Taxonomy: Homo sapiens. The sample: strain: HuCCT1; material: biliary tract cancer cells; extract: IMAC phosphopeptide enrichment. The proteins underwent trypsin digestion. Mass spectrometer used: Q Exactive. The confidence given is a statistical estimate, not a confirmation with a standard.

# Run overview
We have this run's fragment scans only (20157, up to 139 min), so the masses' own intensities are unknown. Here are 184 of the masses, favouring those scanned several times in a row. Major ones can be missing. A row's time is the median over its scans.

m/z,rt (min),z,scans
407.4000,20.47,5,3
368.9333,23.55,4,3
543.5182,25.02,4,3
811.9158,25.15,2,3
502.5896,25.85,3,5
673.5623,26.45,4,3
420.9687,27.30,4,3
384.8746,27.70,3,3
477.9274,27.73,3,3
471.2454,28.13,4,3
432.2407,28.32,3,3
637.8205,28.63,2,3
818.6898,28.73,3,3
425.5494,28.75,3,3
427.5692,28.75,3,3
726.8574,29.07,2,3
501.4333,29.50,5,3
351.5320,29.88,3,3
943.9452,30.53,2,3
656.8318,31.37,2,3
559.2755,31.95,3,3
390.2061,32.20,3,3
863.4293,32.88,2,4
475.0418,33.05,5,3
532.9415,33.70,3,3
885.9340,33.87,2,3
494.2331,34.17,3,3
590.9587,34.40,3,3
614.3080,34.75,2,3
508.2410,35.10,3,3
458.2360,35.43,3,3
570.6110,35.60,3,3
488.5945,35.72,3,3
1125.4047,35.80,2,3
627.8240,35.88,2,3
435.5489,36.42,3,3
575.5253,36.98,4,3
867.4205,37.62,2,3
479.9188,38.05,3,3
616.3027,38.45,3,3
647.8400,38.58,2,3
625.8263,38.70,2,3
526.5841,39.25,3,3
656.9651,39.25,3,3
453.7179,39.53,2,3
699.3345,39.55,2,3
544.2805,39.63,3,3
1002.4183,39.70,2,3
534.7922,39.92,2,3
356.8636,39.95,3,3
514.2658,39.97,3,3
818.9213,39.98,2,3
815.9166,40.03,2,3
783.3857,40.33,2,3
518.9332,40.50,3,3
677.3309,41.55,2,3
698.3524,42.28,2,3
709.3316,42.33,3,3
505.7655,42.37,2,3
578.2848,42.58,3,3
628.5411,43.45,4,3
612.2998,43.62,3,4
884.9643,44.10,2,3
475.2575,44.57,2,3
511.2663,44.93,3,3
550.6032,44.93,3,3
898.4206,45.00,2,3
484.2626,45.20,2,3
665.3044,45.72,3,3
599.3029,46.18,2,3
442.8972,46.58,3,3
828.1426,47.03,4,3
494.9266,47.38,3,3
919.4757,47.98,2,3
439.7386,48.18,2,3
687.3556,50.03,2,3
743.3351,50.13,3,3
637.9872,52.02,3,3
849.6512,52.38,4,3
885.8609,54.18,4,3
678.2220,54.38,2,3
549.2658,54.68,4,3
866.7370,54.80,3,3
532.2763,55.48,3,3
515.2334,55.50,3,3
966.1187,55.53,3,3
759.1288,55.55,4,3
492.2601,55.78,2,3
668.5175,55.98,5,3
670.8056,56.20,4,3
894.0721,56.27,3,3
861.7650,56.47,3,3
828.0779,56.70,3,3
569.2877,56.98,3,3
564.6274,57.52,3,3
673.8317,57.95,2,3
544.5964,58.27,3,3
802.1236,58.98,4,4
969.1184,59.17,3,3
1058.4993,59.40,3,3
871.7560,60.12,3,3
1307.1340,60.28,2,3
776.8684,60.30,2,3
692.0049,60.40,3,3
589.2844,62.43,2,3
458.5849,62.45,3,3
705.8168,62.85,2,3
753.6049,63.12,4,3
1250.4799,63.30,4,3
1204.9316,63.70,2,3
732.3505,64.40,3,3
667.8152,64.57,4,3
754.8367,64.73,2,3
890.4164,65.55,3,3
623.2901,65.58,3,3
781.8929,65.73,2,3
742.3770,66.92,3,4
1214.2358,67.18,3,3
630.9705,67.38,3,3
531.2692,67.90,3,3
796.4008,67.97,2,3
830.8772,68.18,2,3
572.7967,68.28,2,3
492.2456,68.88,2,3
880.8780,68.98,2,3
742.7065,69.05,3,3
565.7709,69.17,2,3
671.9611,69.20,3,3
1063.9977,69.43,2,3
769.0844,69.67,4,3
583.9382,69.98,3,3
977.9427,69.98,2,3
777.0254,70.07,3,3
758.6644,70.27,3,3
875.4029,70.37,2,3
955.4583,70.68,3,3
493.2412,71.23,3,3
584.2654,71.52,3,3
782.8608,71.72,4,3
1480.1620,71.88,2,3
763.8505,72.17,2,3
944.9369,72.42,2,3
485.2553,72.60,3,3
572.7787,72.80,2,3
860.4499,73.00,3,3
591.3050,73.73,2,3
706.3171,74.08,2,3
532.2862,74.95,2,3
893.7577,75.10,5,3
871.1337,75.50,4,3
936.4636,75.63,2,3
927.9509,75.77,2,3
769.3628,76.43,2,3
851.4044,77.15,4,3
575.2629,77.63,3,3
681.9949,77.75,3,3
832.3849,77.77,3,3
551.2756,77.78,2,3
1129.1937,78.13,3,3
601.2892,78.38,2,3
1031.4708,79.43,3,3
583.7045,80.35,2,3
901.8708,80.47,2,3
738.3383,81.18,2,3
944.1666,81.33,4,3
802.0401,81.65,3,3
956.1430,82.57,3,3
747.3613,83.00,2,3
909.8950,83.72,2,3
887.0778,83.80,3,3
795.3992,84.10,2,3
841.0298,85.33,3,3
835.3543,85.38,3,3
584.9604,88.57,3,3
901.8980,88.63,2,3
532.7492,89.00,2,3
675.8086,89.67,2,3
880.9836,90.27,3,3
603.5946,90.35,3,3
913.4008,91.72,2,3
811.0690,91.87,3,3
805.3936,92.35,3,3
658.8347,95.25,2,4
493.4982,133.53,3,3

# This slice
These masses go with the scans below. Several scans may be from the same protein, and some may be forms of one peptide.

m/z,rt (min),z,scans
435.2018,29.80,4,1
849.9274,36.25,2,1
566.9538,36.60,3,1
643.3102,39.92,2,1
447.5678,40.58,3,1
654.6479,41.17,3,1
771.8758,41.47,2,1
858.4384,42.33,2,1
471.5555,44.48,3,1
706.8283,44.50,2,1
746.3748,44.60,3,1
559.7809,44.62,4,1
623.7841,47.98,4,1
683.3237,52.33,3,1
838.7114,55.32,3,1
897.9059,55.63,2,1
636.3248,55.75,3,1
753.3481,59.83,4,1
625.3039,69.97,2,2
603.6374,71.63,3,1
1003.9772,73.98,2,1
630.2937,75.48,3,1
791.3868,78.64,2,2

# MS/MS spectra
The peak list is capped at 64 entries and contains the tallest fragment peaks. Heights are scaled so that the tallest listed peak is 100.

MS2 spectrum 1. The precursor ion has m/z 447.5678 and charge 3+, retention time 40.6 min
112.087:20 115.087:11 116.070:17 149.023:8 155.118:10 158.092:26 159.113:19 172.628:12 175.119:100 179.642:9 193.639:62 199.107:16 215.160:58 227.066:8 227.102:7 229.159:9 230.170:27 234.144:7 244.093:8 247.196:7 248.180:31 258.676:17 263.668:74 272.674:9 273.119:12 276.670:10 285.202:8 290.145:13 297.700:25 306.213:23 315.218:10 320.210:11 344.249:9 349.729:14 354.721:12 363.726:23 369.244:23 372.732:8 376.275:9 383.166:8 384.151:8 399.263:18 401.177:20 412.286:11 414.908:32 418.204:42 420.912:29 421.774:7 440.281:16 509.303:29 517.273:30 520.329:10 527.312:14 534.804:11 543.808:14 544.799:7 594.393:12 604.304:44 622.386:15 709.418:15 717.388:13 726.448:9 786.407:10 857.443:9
Best hit: (+229.16)-RAS(+79.97)LSVQDR (confident, 99%)
Source protein: Protein mono-ADP-ribosyltransferase PARP10 (PARP10, Q53GL7)
Ions assigned:
mz,ion
175.119,y1
290.145,y2
418.204,y3
517.273,y4
604.304,y5
717.388,y6
193.639,b1++
229.159,b2++
158.092,y1-NH3
273.119,y2-NH3
401.177,y3-NH3
786.407,y7-H3PO4
857.443,y8-H3PO4
440.281,b2-NH3
263.668,b3-H3PO4++
320.210,b4-H3PO4++
726.448,b5-H3PO4
363.726,b5-H3PO4++
534.804,b8-H3PO4++
414.908,precursor-H3PO4+++
244.093,internal QD
112.087,imm. R-NH3
230.170,whole tag

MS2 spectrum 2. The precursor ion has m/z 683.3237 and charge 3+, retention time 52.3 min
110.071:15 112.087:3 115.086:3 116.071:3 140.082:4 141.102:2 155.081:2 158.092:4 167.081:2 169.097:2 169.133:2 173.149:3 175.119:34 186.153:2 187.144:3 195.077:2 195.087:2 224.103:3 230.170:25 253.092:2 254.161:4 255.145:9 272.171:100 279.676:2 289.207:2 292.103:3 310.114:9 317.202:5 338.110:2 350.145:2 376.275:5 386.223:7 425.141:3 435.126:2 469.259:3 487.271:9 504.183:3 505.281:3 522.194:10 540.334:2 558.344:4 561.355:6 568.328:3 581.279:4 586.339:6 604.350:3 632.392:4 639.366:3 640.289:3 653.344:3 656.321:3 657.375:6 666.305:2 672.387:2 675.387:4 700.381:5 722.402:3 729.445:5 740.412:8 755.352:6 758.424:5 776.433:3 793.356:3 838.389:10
Best hit: (+229.16)-SSTVATLQGT(+79.97)PDHGDPR (leaning, 75%) or (+229.16)-SS(+79.97)TVATLQGTPDHGDPR (doubtful, 15%)
Positional isomers that this scan does not fully resolve.
Source protein: Mitotic interactor and substrate of PLK1 (MISP, Q8IVT2)
Ions assigned (top candidate):
mz,ion
175.119,y1
272.171,y2
581.279,y5
793.356,y7
317.202,b1
505.281,b3
604.350,b4
675.387,b5
776.433,b6
158.092,y1-NH3
254.161,y2-H2O
255.145,y2-NH3
386.223,b2-H2O
487.271,b3-H2O
586.339,b4-H2O
657.375,b5-H2O
758.424,b6-H2O
289.207,a1
195.087,internal HG
253.092,internal DH
310.114,internal DHG
350.145,internal PDH
425.141,internal DHGD
522.194,internal PDHGD
110.071,imm. H
112.087,imm. R-NH3
230.170,whole tag

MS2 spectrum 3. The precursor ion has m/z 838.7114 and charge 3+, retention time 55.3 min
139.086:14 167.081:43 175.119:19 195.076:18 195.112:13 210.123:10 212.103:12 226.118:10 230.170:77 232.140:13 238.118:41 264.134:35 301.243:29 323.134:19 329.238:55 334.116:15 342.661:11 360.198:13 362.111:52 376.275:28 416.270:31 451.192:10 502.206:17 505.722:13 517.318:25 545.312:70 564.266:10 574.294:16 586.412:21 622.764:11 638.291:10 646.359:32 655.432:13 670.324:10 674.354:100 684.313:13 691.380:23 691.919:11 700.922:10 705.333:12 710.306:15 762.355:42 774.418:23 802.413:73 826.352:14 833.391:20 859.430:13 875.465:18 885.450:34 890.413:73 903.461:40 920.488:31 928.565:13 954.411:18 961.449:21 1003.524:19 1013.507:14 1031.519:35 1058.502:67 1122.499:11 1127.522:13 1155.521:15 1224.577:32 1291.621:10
Best hit: (+229.16)-VSEEQTQPPS(+79.97)PAGAGMSTAM(+15.99)GR (fairly confident, 95%) or (+229.16)-VSEEQTQPPS(+79.97)PAGAGM(+15.99)STAMGR (doubtful, 5%)
Positional isomers that this scan does not fully resolve.
Source protein: Gamma-interferon-inducible protein 16 (IFI16, Q16666)
Ions assigned (top candidate):
mz,ion
175.119,y1
232.140,y2
638.291,y6
826.352,y8
954.411,y10
1122.499,y12
329.238,b1
416.270,b2
545.312,b3
674.354,b4
802.413,b5
903.461,b6
1031.519,b7
574.294,y6-CH4SO
705.333,y7-CH4SO
762.355,y8-CH4SO
833.391,y9-CH4SO
890.413,y10-CH4SO
961.449,y11-CH4SO
1058.502,y12-CH4SO
885.450,b6-H2O
1013.507,b7-H2O
301.243,a1
517.318,a3
646.359,a4
774.418,a5
875.465,a6
1003.524,a7
226.118,internal PAG
362.111,internal PPS(+79.97)
230.170,whole tag

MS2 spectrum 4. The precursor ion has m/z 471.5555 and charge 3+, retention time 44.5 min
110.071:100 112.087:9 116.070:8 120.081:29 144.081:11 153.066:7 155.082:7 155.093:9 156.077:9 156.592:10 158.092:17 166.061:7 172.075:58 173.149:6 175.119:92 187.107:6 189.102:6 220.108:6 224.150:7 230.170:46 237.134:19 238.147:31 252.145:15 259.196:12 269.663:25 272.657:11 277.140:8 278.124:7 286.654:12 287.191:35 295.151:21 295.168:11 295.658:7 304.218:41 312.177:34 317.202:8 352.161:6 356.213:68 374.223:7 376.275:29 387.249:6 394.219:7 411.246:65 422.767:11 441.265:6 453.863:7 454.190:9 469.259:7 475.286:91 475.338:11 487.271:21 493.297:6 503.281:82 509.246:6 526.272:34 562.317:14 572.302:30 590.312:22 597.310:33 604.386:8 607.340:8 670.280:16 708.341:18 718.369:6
Best hit: (+229.16)-GS(+79.97)FSQADVHR (confident, 99%)
Source protein: Transcription factor p65 (RELA, Q04206)
Ions assigned:
mz,ion
175.119,y1
312.177,y2
156.592,y2++
411.246,y3
526.272,y4
597.310,y5
287.191,b1
454.190,b2
158.092,y1-NH3
295.151,y2-NH3
394.219,y3-NH3
509.246,y4-NH3
708.341,y6-NH3
356.213,b2-H3PO4
503.281,b3-H3PO4
590.312,b4-H3PO4
670.280,b4-H2O
718.369,b5-H3PO4
259.196,a1
237.134,internal VH
352.161,internal DVH
110.071,imm. H
112.087,imm. R-NH3
120.081,imm. F
230.170,whole tag

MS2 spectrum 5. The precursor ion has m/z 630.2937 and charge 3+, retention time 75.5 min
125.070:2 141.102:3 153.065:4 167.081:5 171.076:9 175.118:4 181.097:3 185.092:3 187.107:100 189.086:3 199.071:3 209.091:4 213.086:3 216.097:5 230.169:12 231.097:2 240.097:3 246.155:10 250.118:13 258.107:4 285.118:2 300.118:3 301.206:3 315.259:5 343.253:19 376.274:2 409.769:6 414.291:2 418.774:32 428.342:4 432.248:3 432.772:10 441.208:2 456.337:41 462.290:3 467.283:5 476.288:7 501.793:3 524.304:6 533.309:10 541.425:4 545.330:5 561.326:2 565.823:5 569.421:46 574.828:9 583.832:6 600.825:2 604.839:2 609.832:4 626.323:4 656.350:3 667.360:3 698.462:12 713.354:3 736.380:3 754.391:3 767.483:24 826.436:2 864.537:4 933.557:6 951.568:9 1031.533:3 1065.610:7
Best hit: (+229.16)-ALS(+79.97)SDS(+79.97)ILSPAPDAR (doubtful, 35%) or (+229.16)-ALSS(+79.97)DS(+79.97)ILSPAPDAR (doubtful, 30%) or (+229.16)-ALS(+79.97)S(+79.97)DSILSPAPDAR (doubtful, 15%)
Positional isomers that this scan does not fully resolve.
Source protein: Mitotic interactor and substrate of PLK1 (MISP, Q8IVT2)
Ions assigned (top candidate):
mz,ion
175.118,y1
246.155,y2
181.097,y3++
626.323,y6
713.354,y7
826.436,y8
301.206,b1
414.291,b2
441.208,y4-NH3
230.169,whole tag

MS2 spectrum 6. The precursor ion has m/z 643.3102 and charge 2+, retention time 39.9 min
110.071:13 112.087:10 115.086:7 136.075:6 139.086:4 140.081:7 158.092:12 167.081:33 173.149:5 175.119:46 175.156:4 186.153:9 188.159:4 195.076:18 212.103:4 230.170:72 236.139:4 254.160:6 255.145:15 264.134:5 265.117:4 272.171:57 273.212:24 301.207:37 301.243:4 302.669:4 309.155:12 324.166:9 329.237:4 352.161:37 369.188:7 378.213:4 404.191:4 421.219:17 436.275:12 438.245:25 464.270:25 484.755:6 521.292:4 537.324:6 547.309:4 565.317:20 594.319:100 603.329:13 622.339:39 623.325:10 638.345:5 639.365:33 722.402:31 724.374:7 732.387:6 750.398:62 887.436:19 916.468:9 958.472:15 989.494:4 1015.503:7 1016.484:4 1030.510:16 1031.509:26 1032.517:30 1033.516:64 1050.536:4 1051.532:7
Best hit: (+229.16)-AYTGQPS(+79.97)PR (confident, 99%)
Source protein: Mitotic interactor and substrate of PLK1 (MISP, Q8IVT2)
Ions assigned:
mz,ion
175.119,y1
272.171,y2
301.207,b1
464.270,b2
565.317,b3
622.339,b4
750.398,b5
158.092,y1-NH3
254.160,y2-H2O
255.145,y2-NH3
438.245,y4-H3PO4
623.325,y6-H3PO4
724.374,y7-H3PO4
887.436,y8-H3PO4
547.309,b3-H2O
732.387,b5-H2O
916.468,b7-H3PO4
273.212,a1
436.275,a2
537.324,a3
722.402,a5
594.319,precursor-H3PO4++
265.117,internal YT
112.087,imm. R-NH3
136.075,imm. Y
230.170,whole tag

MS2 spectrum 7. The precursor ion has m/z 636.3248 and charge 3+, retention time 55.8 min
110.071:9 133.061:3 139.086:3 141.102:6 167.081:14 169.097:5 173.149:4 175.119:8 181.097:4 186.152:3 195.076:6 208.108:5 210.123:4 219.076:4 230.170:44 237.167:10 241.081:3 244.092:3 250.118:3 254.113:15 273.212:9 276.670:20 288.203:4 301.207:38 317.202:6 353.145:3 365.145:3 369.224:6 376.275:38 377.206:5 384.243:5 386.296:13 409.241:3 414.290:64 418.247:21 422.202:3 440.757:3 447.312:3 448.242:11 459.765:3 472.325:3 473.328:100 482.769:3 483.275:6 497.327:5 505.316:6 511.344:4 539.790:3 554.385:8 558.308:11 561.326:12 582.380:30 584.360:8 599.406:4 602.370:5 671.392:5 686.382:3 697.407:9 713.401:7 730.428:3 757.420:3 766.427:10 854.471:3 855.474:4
Best hit: (+229.16)-AIPADS(+79.97)PTDQEPK(+229.16) (fairly confident, 95%)
Source protein: Choline/ethanolamine transporter FLVCR1 (FLVCR1, Q9Y5Y0)
Ions assigned:
mz,ion
376.275,y1
473.328,y2
237.167,y2++
602.370,y3
730.428,y4
301.207,b1
414.290,b2
511.344,b3
582.380,b4
697.407,b5
584.360,y3-H2O
713.401,y4-NH3
766.427,b6-H3PO4
273.212,a1
386.296,a2
554.385,a4
141.102,internal PA-CO
169.097,internal PA
244.092,internal DQ
230.170,whole tag

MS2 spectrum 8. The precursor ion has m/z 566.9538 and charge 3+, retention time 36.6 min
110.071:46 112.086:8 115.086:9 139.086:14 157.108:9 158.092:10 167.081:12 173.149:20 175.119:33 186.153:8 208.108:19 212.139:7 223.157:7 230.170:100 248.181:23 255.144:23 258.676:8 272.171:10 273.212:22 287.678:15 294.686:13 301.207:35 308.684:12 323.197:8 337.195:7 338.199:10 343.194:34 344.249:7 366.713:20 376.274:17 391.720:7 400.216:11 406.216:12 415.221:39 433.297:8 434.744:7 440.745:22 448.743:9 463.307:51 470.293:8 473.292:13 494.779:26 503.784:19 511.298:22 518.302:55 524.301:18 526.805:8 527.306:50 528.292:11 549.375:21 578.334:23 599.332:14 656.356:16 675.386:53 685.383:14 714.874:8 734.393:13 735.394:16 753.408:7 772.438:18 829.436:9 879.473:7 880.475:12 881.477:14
Best hit: (+229.16)-RTEGSS(+79.97)PPDSK(+229.16) (fairly confident, 85%) or (+229.16)-RTEGS(+79.97)SPPDSK(+229.16) (doubtful, 10%)
Positional isomers that this scan does not fully resolve.
Source protein: Isoform 3 of Ligand-dependent corepressor (LCOR, Q96JN0-3)
Ions assigned (top candidate):
mz,ion
376.274,y1
463.307,y2
578.334,y3
675.386,y4
338.199,y4++
772.438,y5
308.684,b3++
337.195,b4++
470.293,b2-NH3
599.332,b3-NH3
656.356,b4-NH3
829.436,b6-H3PO4
415.221,b6-H3PO4++
112.086,imm. R-NH3
230.170,whole tag

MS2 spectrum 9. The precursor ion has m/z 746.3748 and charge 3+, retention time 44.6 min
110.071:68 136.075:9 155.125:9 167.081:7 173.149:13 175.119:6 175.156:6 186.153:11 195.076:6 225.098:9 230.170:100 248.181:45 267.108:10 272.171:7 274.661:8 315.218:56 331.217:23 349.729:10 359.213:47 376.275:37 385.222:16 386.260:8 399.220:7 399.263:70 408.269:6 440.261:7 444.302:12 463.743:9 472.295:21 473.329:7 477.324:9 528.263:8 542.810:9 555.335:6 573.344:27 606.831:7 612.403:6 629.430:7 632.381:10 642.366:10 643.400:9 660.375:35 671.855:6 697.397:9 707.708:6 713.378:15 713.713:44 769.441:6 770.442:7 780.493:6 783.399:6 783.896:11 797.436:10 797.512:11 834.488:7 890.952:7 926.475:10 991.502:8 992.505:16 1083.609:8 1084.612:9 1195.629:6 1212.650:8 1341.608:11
Best hit: (+229.16)-EITSHEEGGGDVS(+79.97)PRK(+229.16) selected as M+1 (confident, 99%)
Source protein: Isoform 3 of Ligand-dependent corepressor (LCOR, Q96JN0-3)
Ions assigned:
mz,ion
376.275,y1
629.430,y3
315.218,y3++
359.213,b1
472.295,b2
573.344,b3
660.375,b4
797.436,b5
399.220,b5++
926.475,b6
463.743,b6++
528.263,b7++
1341.608,b11
612.403,y3-NH3
349.729,y4-H3PO4++
797.512,y5-H3PO4
399.263,y5-H3PO4++
992.505,y6-H2O
1083.609,y9-H3PO4
1212.650,y10-H3PO4
606.831,y10-H3PO4++
783.399,y13-H3PO4++
555.335,b3-H2O
642.366,b4-H2O
331.217,a1
444.302,a2
632.381,a4
769.441,a5
713.378,precursor-H3PO4+++
225.098,internal SH
267.108,internal HE
110.071,imm. H
230.170,whole tag
713.713,precursor-H3PO4+++ isotope
770.442,a5 isotope
783.896,y13-H3PO4++ isotope
1084.612,y9-H3PO4 isotope

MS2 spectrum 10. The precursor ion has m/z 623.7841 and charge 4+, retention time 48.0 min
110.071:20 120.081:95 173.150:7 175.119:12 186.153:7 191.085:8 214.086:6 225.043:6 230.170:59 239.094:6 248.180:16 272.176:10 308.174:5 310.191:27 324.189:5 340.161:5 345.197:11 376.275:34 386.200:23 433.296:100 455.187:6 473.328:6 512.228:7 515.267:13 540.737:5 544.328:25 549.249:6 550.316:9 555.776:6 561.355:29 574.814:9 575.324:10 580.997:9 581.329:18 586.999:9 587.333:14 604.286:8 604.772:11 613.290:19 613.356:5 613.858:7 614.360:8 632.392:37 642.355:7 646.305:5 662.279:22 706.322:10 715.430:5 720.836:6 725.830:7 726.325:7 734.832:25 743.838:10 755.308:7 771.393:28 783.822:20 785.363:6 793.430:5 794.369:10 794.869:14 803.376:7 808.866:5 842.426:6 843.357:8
Best hit: (+229.16)-DGGRSS(+79.97)PGGQDEGGFM(+15.99)AQGK(+229.16) (leaning, 75%) or (+229.16)-DGGRS(+79.97)SPGGQDEGGFM(+15.99)AQGK(+229.16) (doubtful, 15%)
Positional isomers that this scan does not fully resolve.
Source protein: Paxillin (PXN, P49023)
Ions assigned (top candidate):
mz,ion
376.275,y1
433.296,y2
561.355,y3
632.392,y4
345.197,b1
308.174,b4++
512.228,b8++
540.737,b9++
662.279,b11++
755.308,b13++
783.822,b14++
544.328,y3-NH3
715.430,y5-CH4SO
803.376,y14-H2O++
771.393,b6-H3PO4
386.200,b6-H3PO4++
555.776,b10-H3PO4++
613.290,b11-H3PO4++
706.322,b13-H3PO4++
734.832,b14-H3PO4++
340.161,internal PGGQ
455.187,internal PGGQD
120.081,imm. F
230.170,whole tag

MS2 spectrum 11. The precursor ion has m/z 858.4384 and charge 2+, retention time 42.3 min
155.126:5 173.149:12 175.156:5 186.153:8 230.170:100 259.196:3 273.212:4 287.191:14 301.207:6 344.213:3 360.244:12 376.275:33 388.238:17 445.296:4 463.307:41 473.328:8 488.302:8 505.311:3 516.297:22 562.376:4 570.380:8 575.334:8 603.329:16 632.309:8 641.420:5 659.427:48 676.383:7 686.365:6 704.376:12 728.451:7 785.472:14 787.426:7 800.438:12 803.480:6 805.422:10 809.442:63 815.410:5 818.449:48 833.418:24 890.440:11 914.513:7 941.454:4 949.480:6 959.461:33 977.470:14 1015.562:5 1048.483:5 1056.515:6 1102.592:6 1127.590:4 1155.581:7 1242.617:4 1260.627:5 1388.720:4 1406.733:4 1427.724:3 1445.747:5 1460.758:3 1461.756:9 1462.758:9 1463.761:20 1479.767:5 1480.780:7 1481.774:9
Best hit: (+229.16)-GTQSTEGS(+79.97)PVSK(+229.16) (confident, 99%)
Source protein: Protein FAM83D (FAM83D, Q9H4H8)
Ions assigned:
mz,ion
376.275,y1
463.307,y2
562.376,y3
659.427,y4
287.191,b1
388.238,b2
516.297,b3
603.329,b4
704.376,b5
833.418,b6
890.440,b7
445.296,y2-H2O
641.420,y4-H2O
728.451,y5-H3PO4
785.472,y6-H3PO4
914.513,y7-H3PO4
1015.562,y8-H3PO4
1102.592,y9-H3PO4
686.365,b5-H2O
815.410,b6-H2O
959.461,b8-H3PO4
1056.515,b9-H3PO4
1155.581,b10-H3PO4
1242.617,b11-H3PO4
259.196,a1
360.244,a2
488.302,a3
575.334,a4
676.383,a5
805.422,a6
809.442,precursor-H3PO4++
230.170,whole tag

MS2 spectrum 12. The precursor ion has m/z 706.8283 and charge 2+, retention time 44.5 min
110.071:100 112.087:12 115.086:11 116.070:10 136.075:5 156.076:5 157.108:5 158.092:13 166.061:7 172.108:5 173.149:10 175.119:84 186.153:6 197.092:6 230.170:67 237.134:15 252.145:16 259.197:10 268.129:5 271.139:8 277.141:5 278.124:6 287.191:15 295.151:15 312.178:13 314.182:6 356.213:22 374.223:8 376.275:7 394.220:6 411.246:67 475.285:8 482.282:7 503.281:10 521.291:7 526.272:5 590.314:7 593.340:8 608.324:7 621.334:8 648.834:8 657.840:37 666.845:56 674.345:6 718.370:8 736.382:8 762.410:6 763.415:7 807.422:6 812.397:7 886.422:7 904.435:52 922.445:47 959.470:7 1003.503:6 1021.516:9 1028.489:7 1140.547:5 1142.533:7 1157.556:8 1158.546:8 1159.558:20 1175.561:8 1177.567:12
The same neutral mass as scan 4, at another charge and at about the same time. Recurring here: that scan's b1, y1, y2, y3 and y4.
Best hit: (+229.16)-GS(+79.97)FSQADVHR (leaning, 65%) or (+229.16)-GSFS(+79.97)QADVHR (doubtful, 30%)
Positional isomers that this scan does not fully resolve.
Source protein: Transcription factor p65 (RELA, Q04206)
Ions assigned (top candidate):
mz,ion
175.119,y1
312.178,y2
411.246,y3
526.272,y4
812.397,y7
959.470,y8
287.191,b1
157.108,y1-H2O
158.092,y1-NH3
295.151,y2-NH3
394.220,y3-NH3
1028.489,y9-H3PO4
356.213,b2-H3PO4
503.281,b3-H3PO4
590.314,b4-H3PO4
718.370,b5-H3PO4
904.435,b7-H3PO4
1003.503,b8-H3PO4
259.197,a1
657.840,precursor-H3PO4++
237.134,internal VH
110.071,imm. H
112.087,imm. R-NH3
230.170,whole tag

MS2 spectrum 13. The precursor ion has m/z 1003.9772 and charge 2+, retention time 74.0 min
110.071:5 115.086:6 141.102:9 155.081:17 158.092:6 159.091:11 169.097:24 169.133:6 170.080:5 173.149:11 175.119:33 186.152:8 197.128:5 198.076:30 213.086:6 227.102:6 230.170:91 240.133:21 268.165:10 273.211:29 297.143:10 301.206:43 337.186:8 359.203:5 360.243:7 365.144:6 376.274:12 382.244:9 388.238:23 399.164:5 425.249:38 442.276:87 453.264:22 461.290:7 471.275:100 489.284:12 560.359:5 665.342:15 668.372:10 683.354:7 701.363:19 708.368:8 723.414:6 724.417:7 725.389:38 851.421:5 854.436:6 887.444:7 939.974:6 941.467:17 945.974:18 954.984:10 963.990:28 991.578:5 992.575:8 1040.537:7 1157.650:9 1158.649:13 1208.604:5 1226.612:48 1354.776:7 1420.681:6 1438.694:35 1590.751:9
Best hit: (+229.16)-ASTPDWVS(+79.97)EGPQ(+0.98)PGLR (fairly confident, 90%)
Source protein: Mitotic interactor and substrate of PLK1 (MISP, Q8IVT2)
Ions assigned:
mz,ion
175.119,y1
442.276,y4
668.372,y6
725.389,y7
854.436,y8
301.206,b1
388.238,b2
489.284,b3
701.363,b5
887.444,b6
158.092,y1-NH3
425.249,y4-NH3
708.368,y7-NH3
1208.604,y11-H3PO4
1420.681,y13-H3PO4
471.275,b3-H2O
683.354,b5-H2O
273.211,a1
360.243,a2
461.290,a3
954.984,precursor-H3PO4++
155.081,internal GP
213.086,internal PD
227.102,internal PQ(+0.98)
268.165,internal PGL
399.164,internal PDW
159.091,imm. W
230.170,whole tag

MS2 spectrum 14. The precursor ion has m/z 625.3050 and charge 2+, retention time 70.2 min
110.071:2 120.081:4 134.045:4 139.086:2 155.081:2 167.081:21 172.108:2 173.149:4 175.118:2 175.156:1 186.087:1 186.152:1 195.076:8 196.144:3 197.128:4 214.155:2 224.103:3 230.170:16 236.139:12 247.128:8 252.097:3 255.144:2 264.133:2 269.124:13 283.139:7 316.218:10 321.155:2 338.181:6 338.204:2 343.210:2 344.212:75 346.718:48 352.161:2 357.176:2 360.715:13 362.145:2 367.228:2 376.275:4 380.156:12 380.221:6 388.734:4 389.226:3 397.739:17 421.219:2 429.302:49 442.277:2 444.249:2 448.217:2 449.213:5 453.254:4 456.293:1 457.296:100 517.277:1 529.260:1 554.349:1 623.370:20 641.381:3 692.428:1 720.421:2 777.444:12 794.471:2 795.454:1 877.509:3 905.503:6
Best hit: (+229.16)-NIPS(+79.97)PGQLD (confident, 99%)
Source protein: Chromodomain-helicase-DNA-binding protein 7 (CHD7, Q9P2D1)
Ions assigned:
mz,ion
134.045,y1
247.128,y2
529.260,y5
344.212,b1
457.296,b2
554.349,b3
357.176,y3-H2O
623.370,b4-H3PO4
720.421,b5-H3PO4
777.444,b6-H3PO4
905.503,b7-H3PO4
316.218,a1
429.302,a2
155.081,internal PG
186.087,internal GQ
283.139,internal PGQ
230.170,whole tag

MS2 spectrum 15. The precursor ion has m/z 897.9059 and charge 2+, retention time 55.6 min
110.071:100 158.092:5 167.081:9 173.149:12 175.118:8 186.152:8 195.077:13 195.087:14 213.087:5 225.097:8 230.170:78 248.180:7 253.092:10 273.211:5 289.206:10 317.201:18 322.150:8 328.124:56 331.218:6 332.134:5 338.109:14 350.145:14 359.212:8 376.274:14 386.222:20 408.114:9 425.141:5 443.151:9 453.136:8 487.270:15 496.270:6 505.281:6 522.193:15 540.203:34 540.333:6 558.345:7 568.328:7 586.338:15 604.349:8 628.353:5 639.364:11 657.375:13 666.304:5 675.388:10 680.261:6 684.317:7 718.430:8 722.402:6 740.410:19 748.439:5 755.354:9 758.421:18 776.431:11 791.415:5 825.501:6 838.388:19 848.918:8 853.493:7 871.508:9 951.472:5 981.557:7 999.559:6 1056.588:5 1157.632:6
Best hit: (+229.16)-SS(+79.97)TVATLQGTPDHGD (fairly confident, 90%) or (+229.16)-SST(+79.97)VATLQGTPDHGD (doubtful, 5%)
Positional isomers that this scan does not fully resolve.
Source protein: Mitotic interactor and substrate of PLK1 (MISP, Q8IVT2)
Ions assigned (top candidate):
mz,ion
328.124,y3
443.151,y4
540.203,y5
317.201,b1
684.317,b4
755.354,b5
425.141,y4-H2O
522.193,y5-H2O
680.261,y7-H2O
386.222,b2-H3PO4
487.270,b3-H3PO4
586.338,b4-H3PO4
666.304,b4-H2O
657.375,b5-H3PO4
758.421,b6-H3PO4
838.388,b6-H2O
871.508,b7-H3PO4
951.472,b7-H2O
999.559,b8-H3PO4
1056.588,b9-H3PO4
1157.632,b10-H3PO4
289.206,a1
848.918,precursor-H3PO4++
195.087,internal HG
213.087,internal PD
225.097,internal DH-CO
253.092,internal DH
350.145,internal PDH
110.071,imm. H
230.170,whole tag

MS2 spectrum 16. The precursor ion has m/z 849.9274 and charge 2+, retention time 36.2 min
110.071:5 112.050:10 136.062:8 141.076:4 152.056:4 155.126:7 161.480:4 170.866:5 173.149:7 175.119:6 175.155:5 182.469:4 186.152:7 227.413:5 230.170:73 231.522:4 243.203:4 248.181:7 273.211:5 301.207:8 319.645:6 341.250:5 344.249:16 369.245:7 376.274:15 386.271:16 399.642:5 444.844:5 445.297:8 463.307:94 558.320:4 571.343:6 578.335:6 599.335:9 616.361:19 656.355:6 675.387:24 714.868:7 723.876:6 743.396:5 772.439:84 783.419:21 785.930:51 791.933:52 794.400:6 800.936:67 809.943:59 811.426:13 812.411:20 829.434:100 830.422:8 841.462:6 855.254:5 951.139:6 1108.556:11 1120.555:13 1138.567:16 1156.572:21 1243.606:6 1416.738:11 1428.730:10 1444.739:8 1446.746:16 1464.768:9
The same neutral mass as scan 8, in a different charge state and at about the same time. Shared peaks include scan 8's y1, y2, y3, y4 and y5.
Best hit: (+229.16)-RTEGSS(+79.97)PPDSK(+229.16) (fairly confident, 95%)
Source protein: Isoform 3 of Ligand-dependent corepressor (LCOR, Q96JN0-3)
Ions assigned:
mz,ion
376.274,y1
463.307,y2
578.335,y3
675.387,y4
772.439,y5
386.271,b1
616.361,b3
445.297,y2-H2O
841.462,y6-H3PO4
599.335,b3-NH3
656.355,b4-NH3
829.434,b6-H3PO4
1138.567,b9-H3PO4
800.936,precursor-H3PO4++
230.170,whole tag

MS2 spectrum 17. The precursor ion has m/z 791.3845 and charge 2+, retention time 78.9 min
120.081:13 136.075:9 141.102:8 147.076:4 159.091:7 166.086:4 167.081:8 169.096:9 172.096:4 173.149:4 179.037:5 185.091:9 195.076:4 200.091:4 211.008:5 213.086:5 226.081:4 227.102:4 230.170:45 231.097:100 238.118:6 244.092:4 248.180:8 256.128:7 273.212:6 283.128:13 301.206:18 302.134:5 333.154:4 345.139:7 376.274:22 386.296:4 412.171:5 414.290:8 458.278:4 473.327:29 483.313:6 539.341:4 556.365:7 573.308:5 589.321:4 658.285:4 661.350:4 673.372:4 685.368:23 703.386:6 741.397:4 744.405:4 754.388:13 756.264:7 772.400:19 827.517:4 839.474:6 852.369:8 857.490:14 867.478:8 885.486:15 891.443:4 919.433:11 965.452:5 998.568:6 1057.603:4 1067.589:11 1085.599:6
Best hit: (+229.16)-ALS(+79.97)SDSILSPAPD (leaning, 65%) or (+229.16)-ALSS(+79.97)DSILSPAPD (doubtful, 20%) or (+229.16)-ALSSDS(+79.97)ILSPAPD (doubtful, 5%)
Positional isomers that this scan does not fully resolve.
Source protein: Mitotic interactor and substrate of PLK1 (MISP, Q8IVT2)
Ions assigned (top candidate):
mz,ion
231.097,y2
302.134,y3
301.206,b1
414.290,b2
213.086,y2-H2O
483.313,b3-H3PO4
685.368,b5-H3PO4
772.400,b6-H3PO4
852.369,b6-H2O
885.486,b7-H3PO4
965.452,b7-H2O
998.568,b8-H3PO4
1085.599,b9-H3PO4
273.212,a1
386.296,a2
238.118,internal SPA-H2O
256.128,internal SPA
230.170,whole tag

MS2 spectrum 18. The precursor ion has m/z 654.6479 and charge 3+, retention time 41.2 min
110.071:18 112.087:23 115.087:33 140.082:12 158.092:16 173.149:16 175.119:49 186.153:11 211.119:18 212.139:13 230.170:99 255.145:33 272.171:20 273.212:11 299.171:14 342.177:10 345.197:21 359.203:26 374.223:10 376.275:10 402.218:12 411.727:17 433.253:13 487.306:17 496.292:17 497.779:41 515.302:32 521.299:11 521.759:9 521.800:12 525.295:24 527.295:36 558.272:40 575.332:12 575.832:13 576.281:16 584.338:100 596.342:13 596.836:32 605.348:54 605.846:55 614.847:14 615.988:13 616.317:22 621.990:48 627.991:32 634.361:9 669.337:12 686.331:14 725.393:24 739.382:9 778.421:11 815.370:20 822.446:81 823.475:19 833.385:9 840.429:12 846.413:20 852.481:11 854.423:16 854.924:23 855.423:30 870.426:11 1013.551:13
Best hit: (+229.16)-SGS(+79.97)DAGEARPPTPASPR (fairly confident, 95%) or (+229.16)-S(+79.97)GSDAGEARPPTPASPR (doubtful, 5%)
Positional isomers that this scan does not fully resolve.
Source protein: Signal-induced proliferation-associated protein 1 (SIPA1, Q96FS4)
Ions assigned (top candidate):
mz,ion
175.119,y1
272.171,y2
359.203,y3
527.295,y5
725.393,y7
822.446,y8
411.727,y8++
525.295,y10++
374.223,b2
158.092,y1-NH3
255.145,y2-NH3
342.177,y3-NH3
558.272,b4-H3PO4
686.331,b6-H3PO4
815.370,b7-H3PO4
521.759,b9-H3PO4++
669.337,b12-H3PO4++
621.990,precursor-H3PO4+++
112.087,imm. R-NH3
230.170,whole tag

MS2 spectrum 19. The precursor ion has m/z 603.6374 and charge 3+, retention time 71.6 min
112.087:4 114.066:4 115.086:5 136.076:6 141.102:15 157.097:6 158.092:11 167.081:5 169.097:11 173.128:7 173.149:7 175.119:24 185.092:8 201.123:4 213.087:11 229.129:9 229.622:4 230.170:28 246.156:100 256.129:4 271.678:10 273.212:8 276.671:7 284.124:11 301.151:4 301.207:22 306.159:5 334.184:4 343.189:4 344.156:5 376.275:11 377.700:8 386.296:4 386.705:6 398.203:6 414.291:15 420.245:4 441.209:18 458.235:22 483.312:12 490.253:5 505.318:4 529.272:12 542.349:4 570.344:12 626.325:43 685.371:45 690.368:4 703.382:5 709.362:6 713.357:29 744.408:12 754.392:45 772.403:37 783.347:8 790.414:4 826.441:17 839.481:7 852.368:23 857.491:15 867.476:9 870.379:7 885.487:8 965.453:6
Best hit: (+229.16)-ALS(+79.97)SDSILSPAPDAR (fairly confident, 85%) or (+229.16)-ALSS(+79.97)DSILSPAPDAR (doubtful, 15%)
Positional isomers that this scan does not fully resolve.
Source protein: Mitotic interactor and substrate of PLK1 (MISP, Q8IVT2)
Ions assigned (top candidate):
mz,ion
175.119,y1
246.156,y2
458.235,y4
229.622,y4++
529.272,y5
626.325,y6
713.357,y7
826.441,y8
301.207,b1
414.291,b2
783.347,b5
870.379,b6
158.092,y1-NH3
229.129,y2-NH3
344.156,y3-NH3
441.209,y4-NH3
483.312,b3-H3PO4
570.344,b4-H3PO4
685.371,b5-H3PO4
772.403,b6-H3PO4
852.368,b6-H2O
885.487,b7-H3PO4
965.453,b7-H2O
273.212,a1
386.296,a2
141.102,internal PA-CO
157.097,internal SP-CO
167.081,internal SP-H2O
169.097,internal PA
173.128,internal SI-CO
185.092,internal SP
201.123,internal SI
213.087,internal PD
256.129,internal SPA
284.124,internal APD
112.087,imm. R-NH3
230.170,whole tag

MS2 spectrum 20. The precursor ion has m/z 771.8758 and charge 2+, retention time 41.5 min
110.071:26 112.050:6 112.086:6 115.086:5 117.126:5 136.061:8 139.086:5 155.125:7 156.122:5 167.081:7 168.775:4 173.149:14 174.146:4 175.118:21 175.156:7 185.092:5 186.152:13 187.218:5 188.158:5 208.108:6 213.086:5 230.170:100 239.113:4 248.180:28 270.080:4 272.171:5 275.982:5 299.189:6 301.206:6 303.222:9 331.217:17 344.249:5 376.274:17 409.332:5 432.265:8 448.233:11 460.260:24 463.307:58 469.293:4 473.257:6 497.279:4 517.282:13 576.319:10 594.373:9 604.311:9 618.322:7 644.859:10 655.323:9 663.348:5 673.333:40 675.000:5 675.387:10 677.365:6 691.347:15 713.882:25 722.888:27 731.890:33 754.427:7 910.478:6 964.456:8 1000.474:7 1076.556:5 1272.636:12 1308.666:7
Relative to scan 8, this peptide measures about 156.10 Da lighter. Recurring here: scan 8's y1, y2 and y4.
Best hit: (+229.16)-TEGSS(+79.97)PPDSK(+229.16) (confident, 98%)
Source protein: Isoform 3 of Ligand-dependent corepressor (LCOR, Q96JN0-3)
Ions assigned:
mz,ion
376.274,y1
463.307,y2
675.387,y4
331.217,b1
460.260,b2
517.282,b3
604.311,b4
754.427,y5-H2O
673.333,b5-H3PO4
303.222,a1
432.265,a2
576.319,a4
722.888,precursor-H3PO4++
230.170,whole tag

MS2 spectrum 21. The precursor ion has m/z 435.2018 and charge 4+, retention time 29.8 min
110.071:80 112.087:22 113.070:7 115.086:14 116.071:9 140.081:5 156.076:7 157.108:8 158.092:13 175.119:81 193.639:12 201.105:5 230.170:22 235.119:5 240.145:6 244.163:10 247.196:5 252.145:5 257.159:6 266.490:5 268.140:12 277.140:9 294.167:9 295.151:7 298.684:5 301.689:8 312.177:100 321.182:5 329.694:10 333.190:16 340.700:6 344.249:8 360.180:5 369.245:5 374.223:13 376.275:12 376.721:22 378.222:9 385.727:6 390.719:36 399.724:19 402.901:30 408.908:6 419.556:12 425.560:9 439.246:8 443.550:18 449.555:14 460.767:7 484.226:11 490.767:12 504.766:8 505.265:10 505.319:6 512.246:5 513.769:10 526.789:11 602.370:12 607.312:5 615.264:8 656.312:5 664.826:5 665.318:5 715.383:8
Best hit: (+229.16)-REGS(+79.97)RPMMGDHR (confident, 99%)
Source protein: Scaffold attachment factor B2 (SAFB2, Q14151)
Ions assigned:
mz,ion
175.119,y1
312.177,y2
484.226,y4
615.264,y5
193.639,b1++
157.108,y1-H2O
158.092,y1-NH3
294.167,y2-H2O
295.151,y2-NH3
321.182,b4-H3PO4++
607.312,b9-H3PO4++
664.826,b10-H3PO4++
110.071,imm. H
112.087,imm. R-NH3
230.170,whole tag

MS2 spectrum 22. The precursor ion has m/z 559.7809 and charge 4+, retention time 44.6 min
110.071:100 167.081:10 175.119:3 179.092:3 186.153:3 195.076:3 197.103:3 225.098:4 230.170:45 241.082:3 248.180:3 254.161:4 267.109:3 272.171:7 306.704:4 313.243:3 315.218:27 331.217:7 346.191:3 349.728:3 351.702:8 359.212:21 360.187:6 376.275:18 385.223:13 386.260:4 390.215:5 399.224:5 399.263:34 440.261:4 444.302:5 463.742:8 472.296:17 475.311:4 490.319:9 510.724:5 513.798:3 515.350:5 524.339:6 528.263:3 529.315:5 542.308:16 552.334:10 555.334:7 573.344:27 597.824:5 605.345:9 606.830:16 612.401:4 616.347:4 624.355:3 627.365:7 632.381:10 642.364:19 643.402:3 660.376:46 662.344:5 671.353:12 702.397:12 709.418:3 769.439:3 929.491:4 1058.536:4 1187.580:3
Best hit: (+229.16)-EITSHEEGGGDVS(+79.97)PRK(+229.16) (confident, 99%)
Source protein: Isoform 3 of Ligand-dependent corepressor (LCOR, Q96JN0-3)
Ions assigned:
mz,ion
376.275,y1
315.218,y3++
359.212,b1
472.296,b2
573.344,b3
660.376,b4
399.224,b5++
463.742,b6++
528.263,b7++
515.350,y2-NH3
612.401,y3-NH3
306.704,y3-NH3++
349.728,y4-H3PO4++
399.263,y5-H3PO4++
513.798,y8-H3PO4++
542.308,y9-H3PO4++
606.830,y10-H3PO4++
671.353,y11-H3PO4++
555.334,b3-H2O
642.364,b4-H2O
390.215,b5-H2O++
331.217,a1
444.302,a2
632.381,a4
197.103,internal SH-CO
225.098,internal SH
254.161,internal PR
267.109,internal HE
110.071,imm. H
230.170,whole tag

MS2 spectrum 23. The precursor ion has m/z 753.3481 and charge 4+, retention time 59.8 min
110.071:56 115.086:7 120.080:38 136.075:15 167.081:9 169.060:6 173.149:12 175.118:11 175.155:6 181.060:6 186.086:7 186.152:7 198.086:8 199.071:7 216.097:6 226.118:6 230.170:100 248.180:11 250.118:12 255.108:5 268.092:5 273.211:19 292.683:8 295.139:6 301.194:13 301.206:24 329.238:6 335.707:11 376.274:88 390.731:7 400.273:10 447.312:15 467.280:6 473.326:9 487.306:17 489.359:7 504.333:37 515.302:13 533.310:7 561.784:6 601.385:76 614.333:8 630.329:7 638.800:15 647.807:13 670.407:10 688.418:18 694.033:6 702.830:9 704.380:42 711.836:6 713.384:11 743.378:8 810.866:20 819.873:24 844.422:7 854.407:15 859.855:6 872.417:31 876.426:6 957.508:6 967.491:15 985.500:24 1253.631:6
Best hit: (+229.16)-APSEEELHGDQTDFGQGS(+79.97)QSPQK(+229.16) (doubtful, 35%) or (+229.16)-APSEEELHGDQTDFGQGSQS(+79.97)PQK(+229.16) (doubtful, 30%) or (+229.16)-APSEEELHGDQT(+79.97)DFGQGSQSPQK(+229.16) (doubtful, 30%)
Positional isomers that this scan does not fully resolve.
Source protein: Protein phosphatase Slingshot homolog 3 (SSH3, Q8TE77)
Ions assigned (top candidate):
mz,ion
376.274,y1
504.333,y2
601.385,y3
301.194,y3++
688.418,y4
301.206,b1
614.333,b4
743.378,b5
872.417,b6
985.500,b7
561.784,b8++
647.807,b10++
711.836,b11++
819.873,b13++
487.306,y2-NH3
292.683,y3-NH3++
670.407,y4-H2O
335.707,y4-H2O++
467.280,b3-H2O
854.407,b6-H2O
967.491,b7-H2O
638.800,b10-H2O++
702.830,b11-H2O++
810.866,b13-H2O++
273.211,a1
844.422,a6
957.508,a7
186.086,internal GQ
198.086,internal QS-H2O
216.097,internal QS
226.118,internal PQ
110.071,imm. H
120.080,imm. F
230.170,whole tag

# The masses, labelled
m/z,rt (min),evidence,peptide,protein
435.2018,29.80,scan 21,(+229.16)-REGS(+79.97)RPMMGDHR,SAFB2
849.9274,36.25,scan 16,(+229.16)-RTEGSS(+79.97)PPDSK(+229.16),LCOR
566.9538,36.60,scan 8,(+229.16)-RTEGSS(+79.97)PPDSK(+229.16) (site uncertain),LCOR
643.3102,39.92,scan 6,(+229.16)-AYTGQPS(+79.97)PR,MISP
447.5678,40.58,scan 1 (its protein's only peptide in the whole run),(+229.16)-RAS(+79.97)LSVQDR,PARP10 (rests on one peptide)
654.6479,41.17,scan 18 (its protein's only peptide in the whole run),(+229.16)-SGS(+79.97)DAGEARPPTPASPR (site uncertain),SIPA1 (rests on one peptide)
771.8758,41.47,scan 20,(+229.16)-TEGSS(+79.97)PPDSK(+229.16),LCOR
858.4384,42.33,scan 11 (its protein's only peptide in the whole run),(+229.16)-GTQSTEGS(+79.97)PVSK(+229.16),FAM83D (rests on one peptide)
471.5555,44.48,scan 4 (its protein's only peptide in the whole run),(+229.16)-GS(+79.97)FSQADVHR,RELA (rests on one peptide)
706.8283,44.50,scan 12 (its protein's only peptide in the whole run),(+229.16)-GS(+79.97)FSQADVHR (site uncertain),RELA (rests on one peptide)
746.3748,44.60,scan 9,(+229.16)-EITSHEEGGGDVS(+79.97)PRK(+229.16) selected as M+1,LCOR
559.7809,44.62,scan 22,(+229.16)-EITSHEEGGGDVS(+79.97)PRK(+229.16),LCOR
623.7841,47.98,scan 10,(+229.16)-DGGRSS(+79.97)PGGQDEGGFM(+15.99)AQGK(+229.16) (site uncertain),PXN
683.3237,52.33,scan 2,(+229.16)-SSTVATLQGT(+79.97)PDHGDPR (site uncertain),MISP
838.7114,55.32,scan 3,(+229.16)-VSEEQTQPPS(+79.97)PAGAGMSTAM(+15.99)GR (site uncertain),IFI16
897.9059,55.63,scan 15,(+229.16)-SS(+79.97)TVATLQGTPDHGD (site uncertain),MISP
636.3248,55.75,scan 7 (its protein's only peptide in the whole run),(+229.16)-AIPADS(+79.97)PTDQEPK(+229.16),FLVCR1 (rests on one peptide)
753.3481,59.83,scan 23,(+229.16)-APSEEELHGDQTDFGQGS(+79.97)QSPQK(+229.16) (site uncertain),SSH3
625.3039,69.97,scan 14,(+229.16)-NIPS(+79.97)PGQLD,CHD7
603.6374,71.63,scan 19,(+229.16)-ALS(+79.97)SDSILSPAPDAR (site uncertain),MISP
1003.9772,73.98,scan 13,(+229.16)-ASTPDWVS(+79.97)EGPQ(+0.98)PGLR,MISP
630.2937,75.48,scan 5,(+229.16)-ALS(+79.97)SDS(+79.97)ILSPAPDAR (site uncertain),MISP
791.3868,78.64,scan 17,(+229.16)-ALS(+79.97)SDSILSPAPD (site uncertain),MISP

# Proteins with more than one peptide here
- Scans 2, 5, 6, 13, 15, 17 and 19: 6 peptides of Mitotic interactor and substrate of PLK1 (MISP, Q8IVT2). These scans cover residues 72-80, 155-171, 375-390 and 392-406 of its 679 residues.
- Scans 8, 9, 16, 20 and 22: 3 peptides of Isoform 3 of Ligand-dependent corepressor (LCOR, Q96JN0-3). These scans cover residues 571-586 and 1401-1411 of its 1557 residues.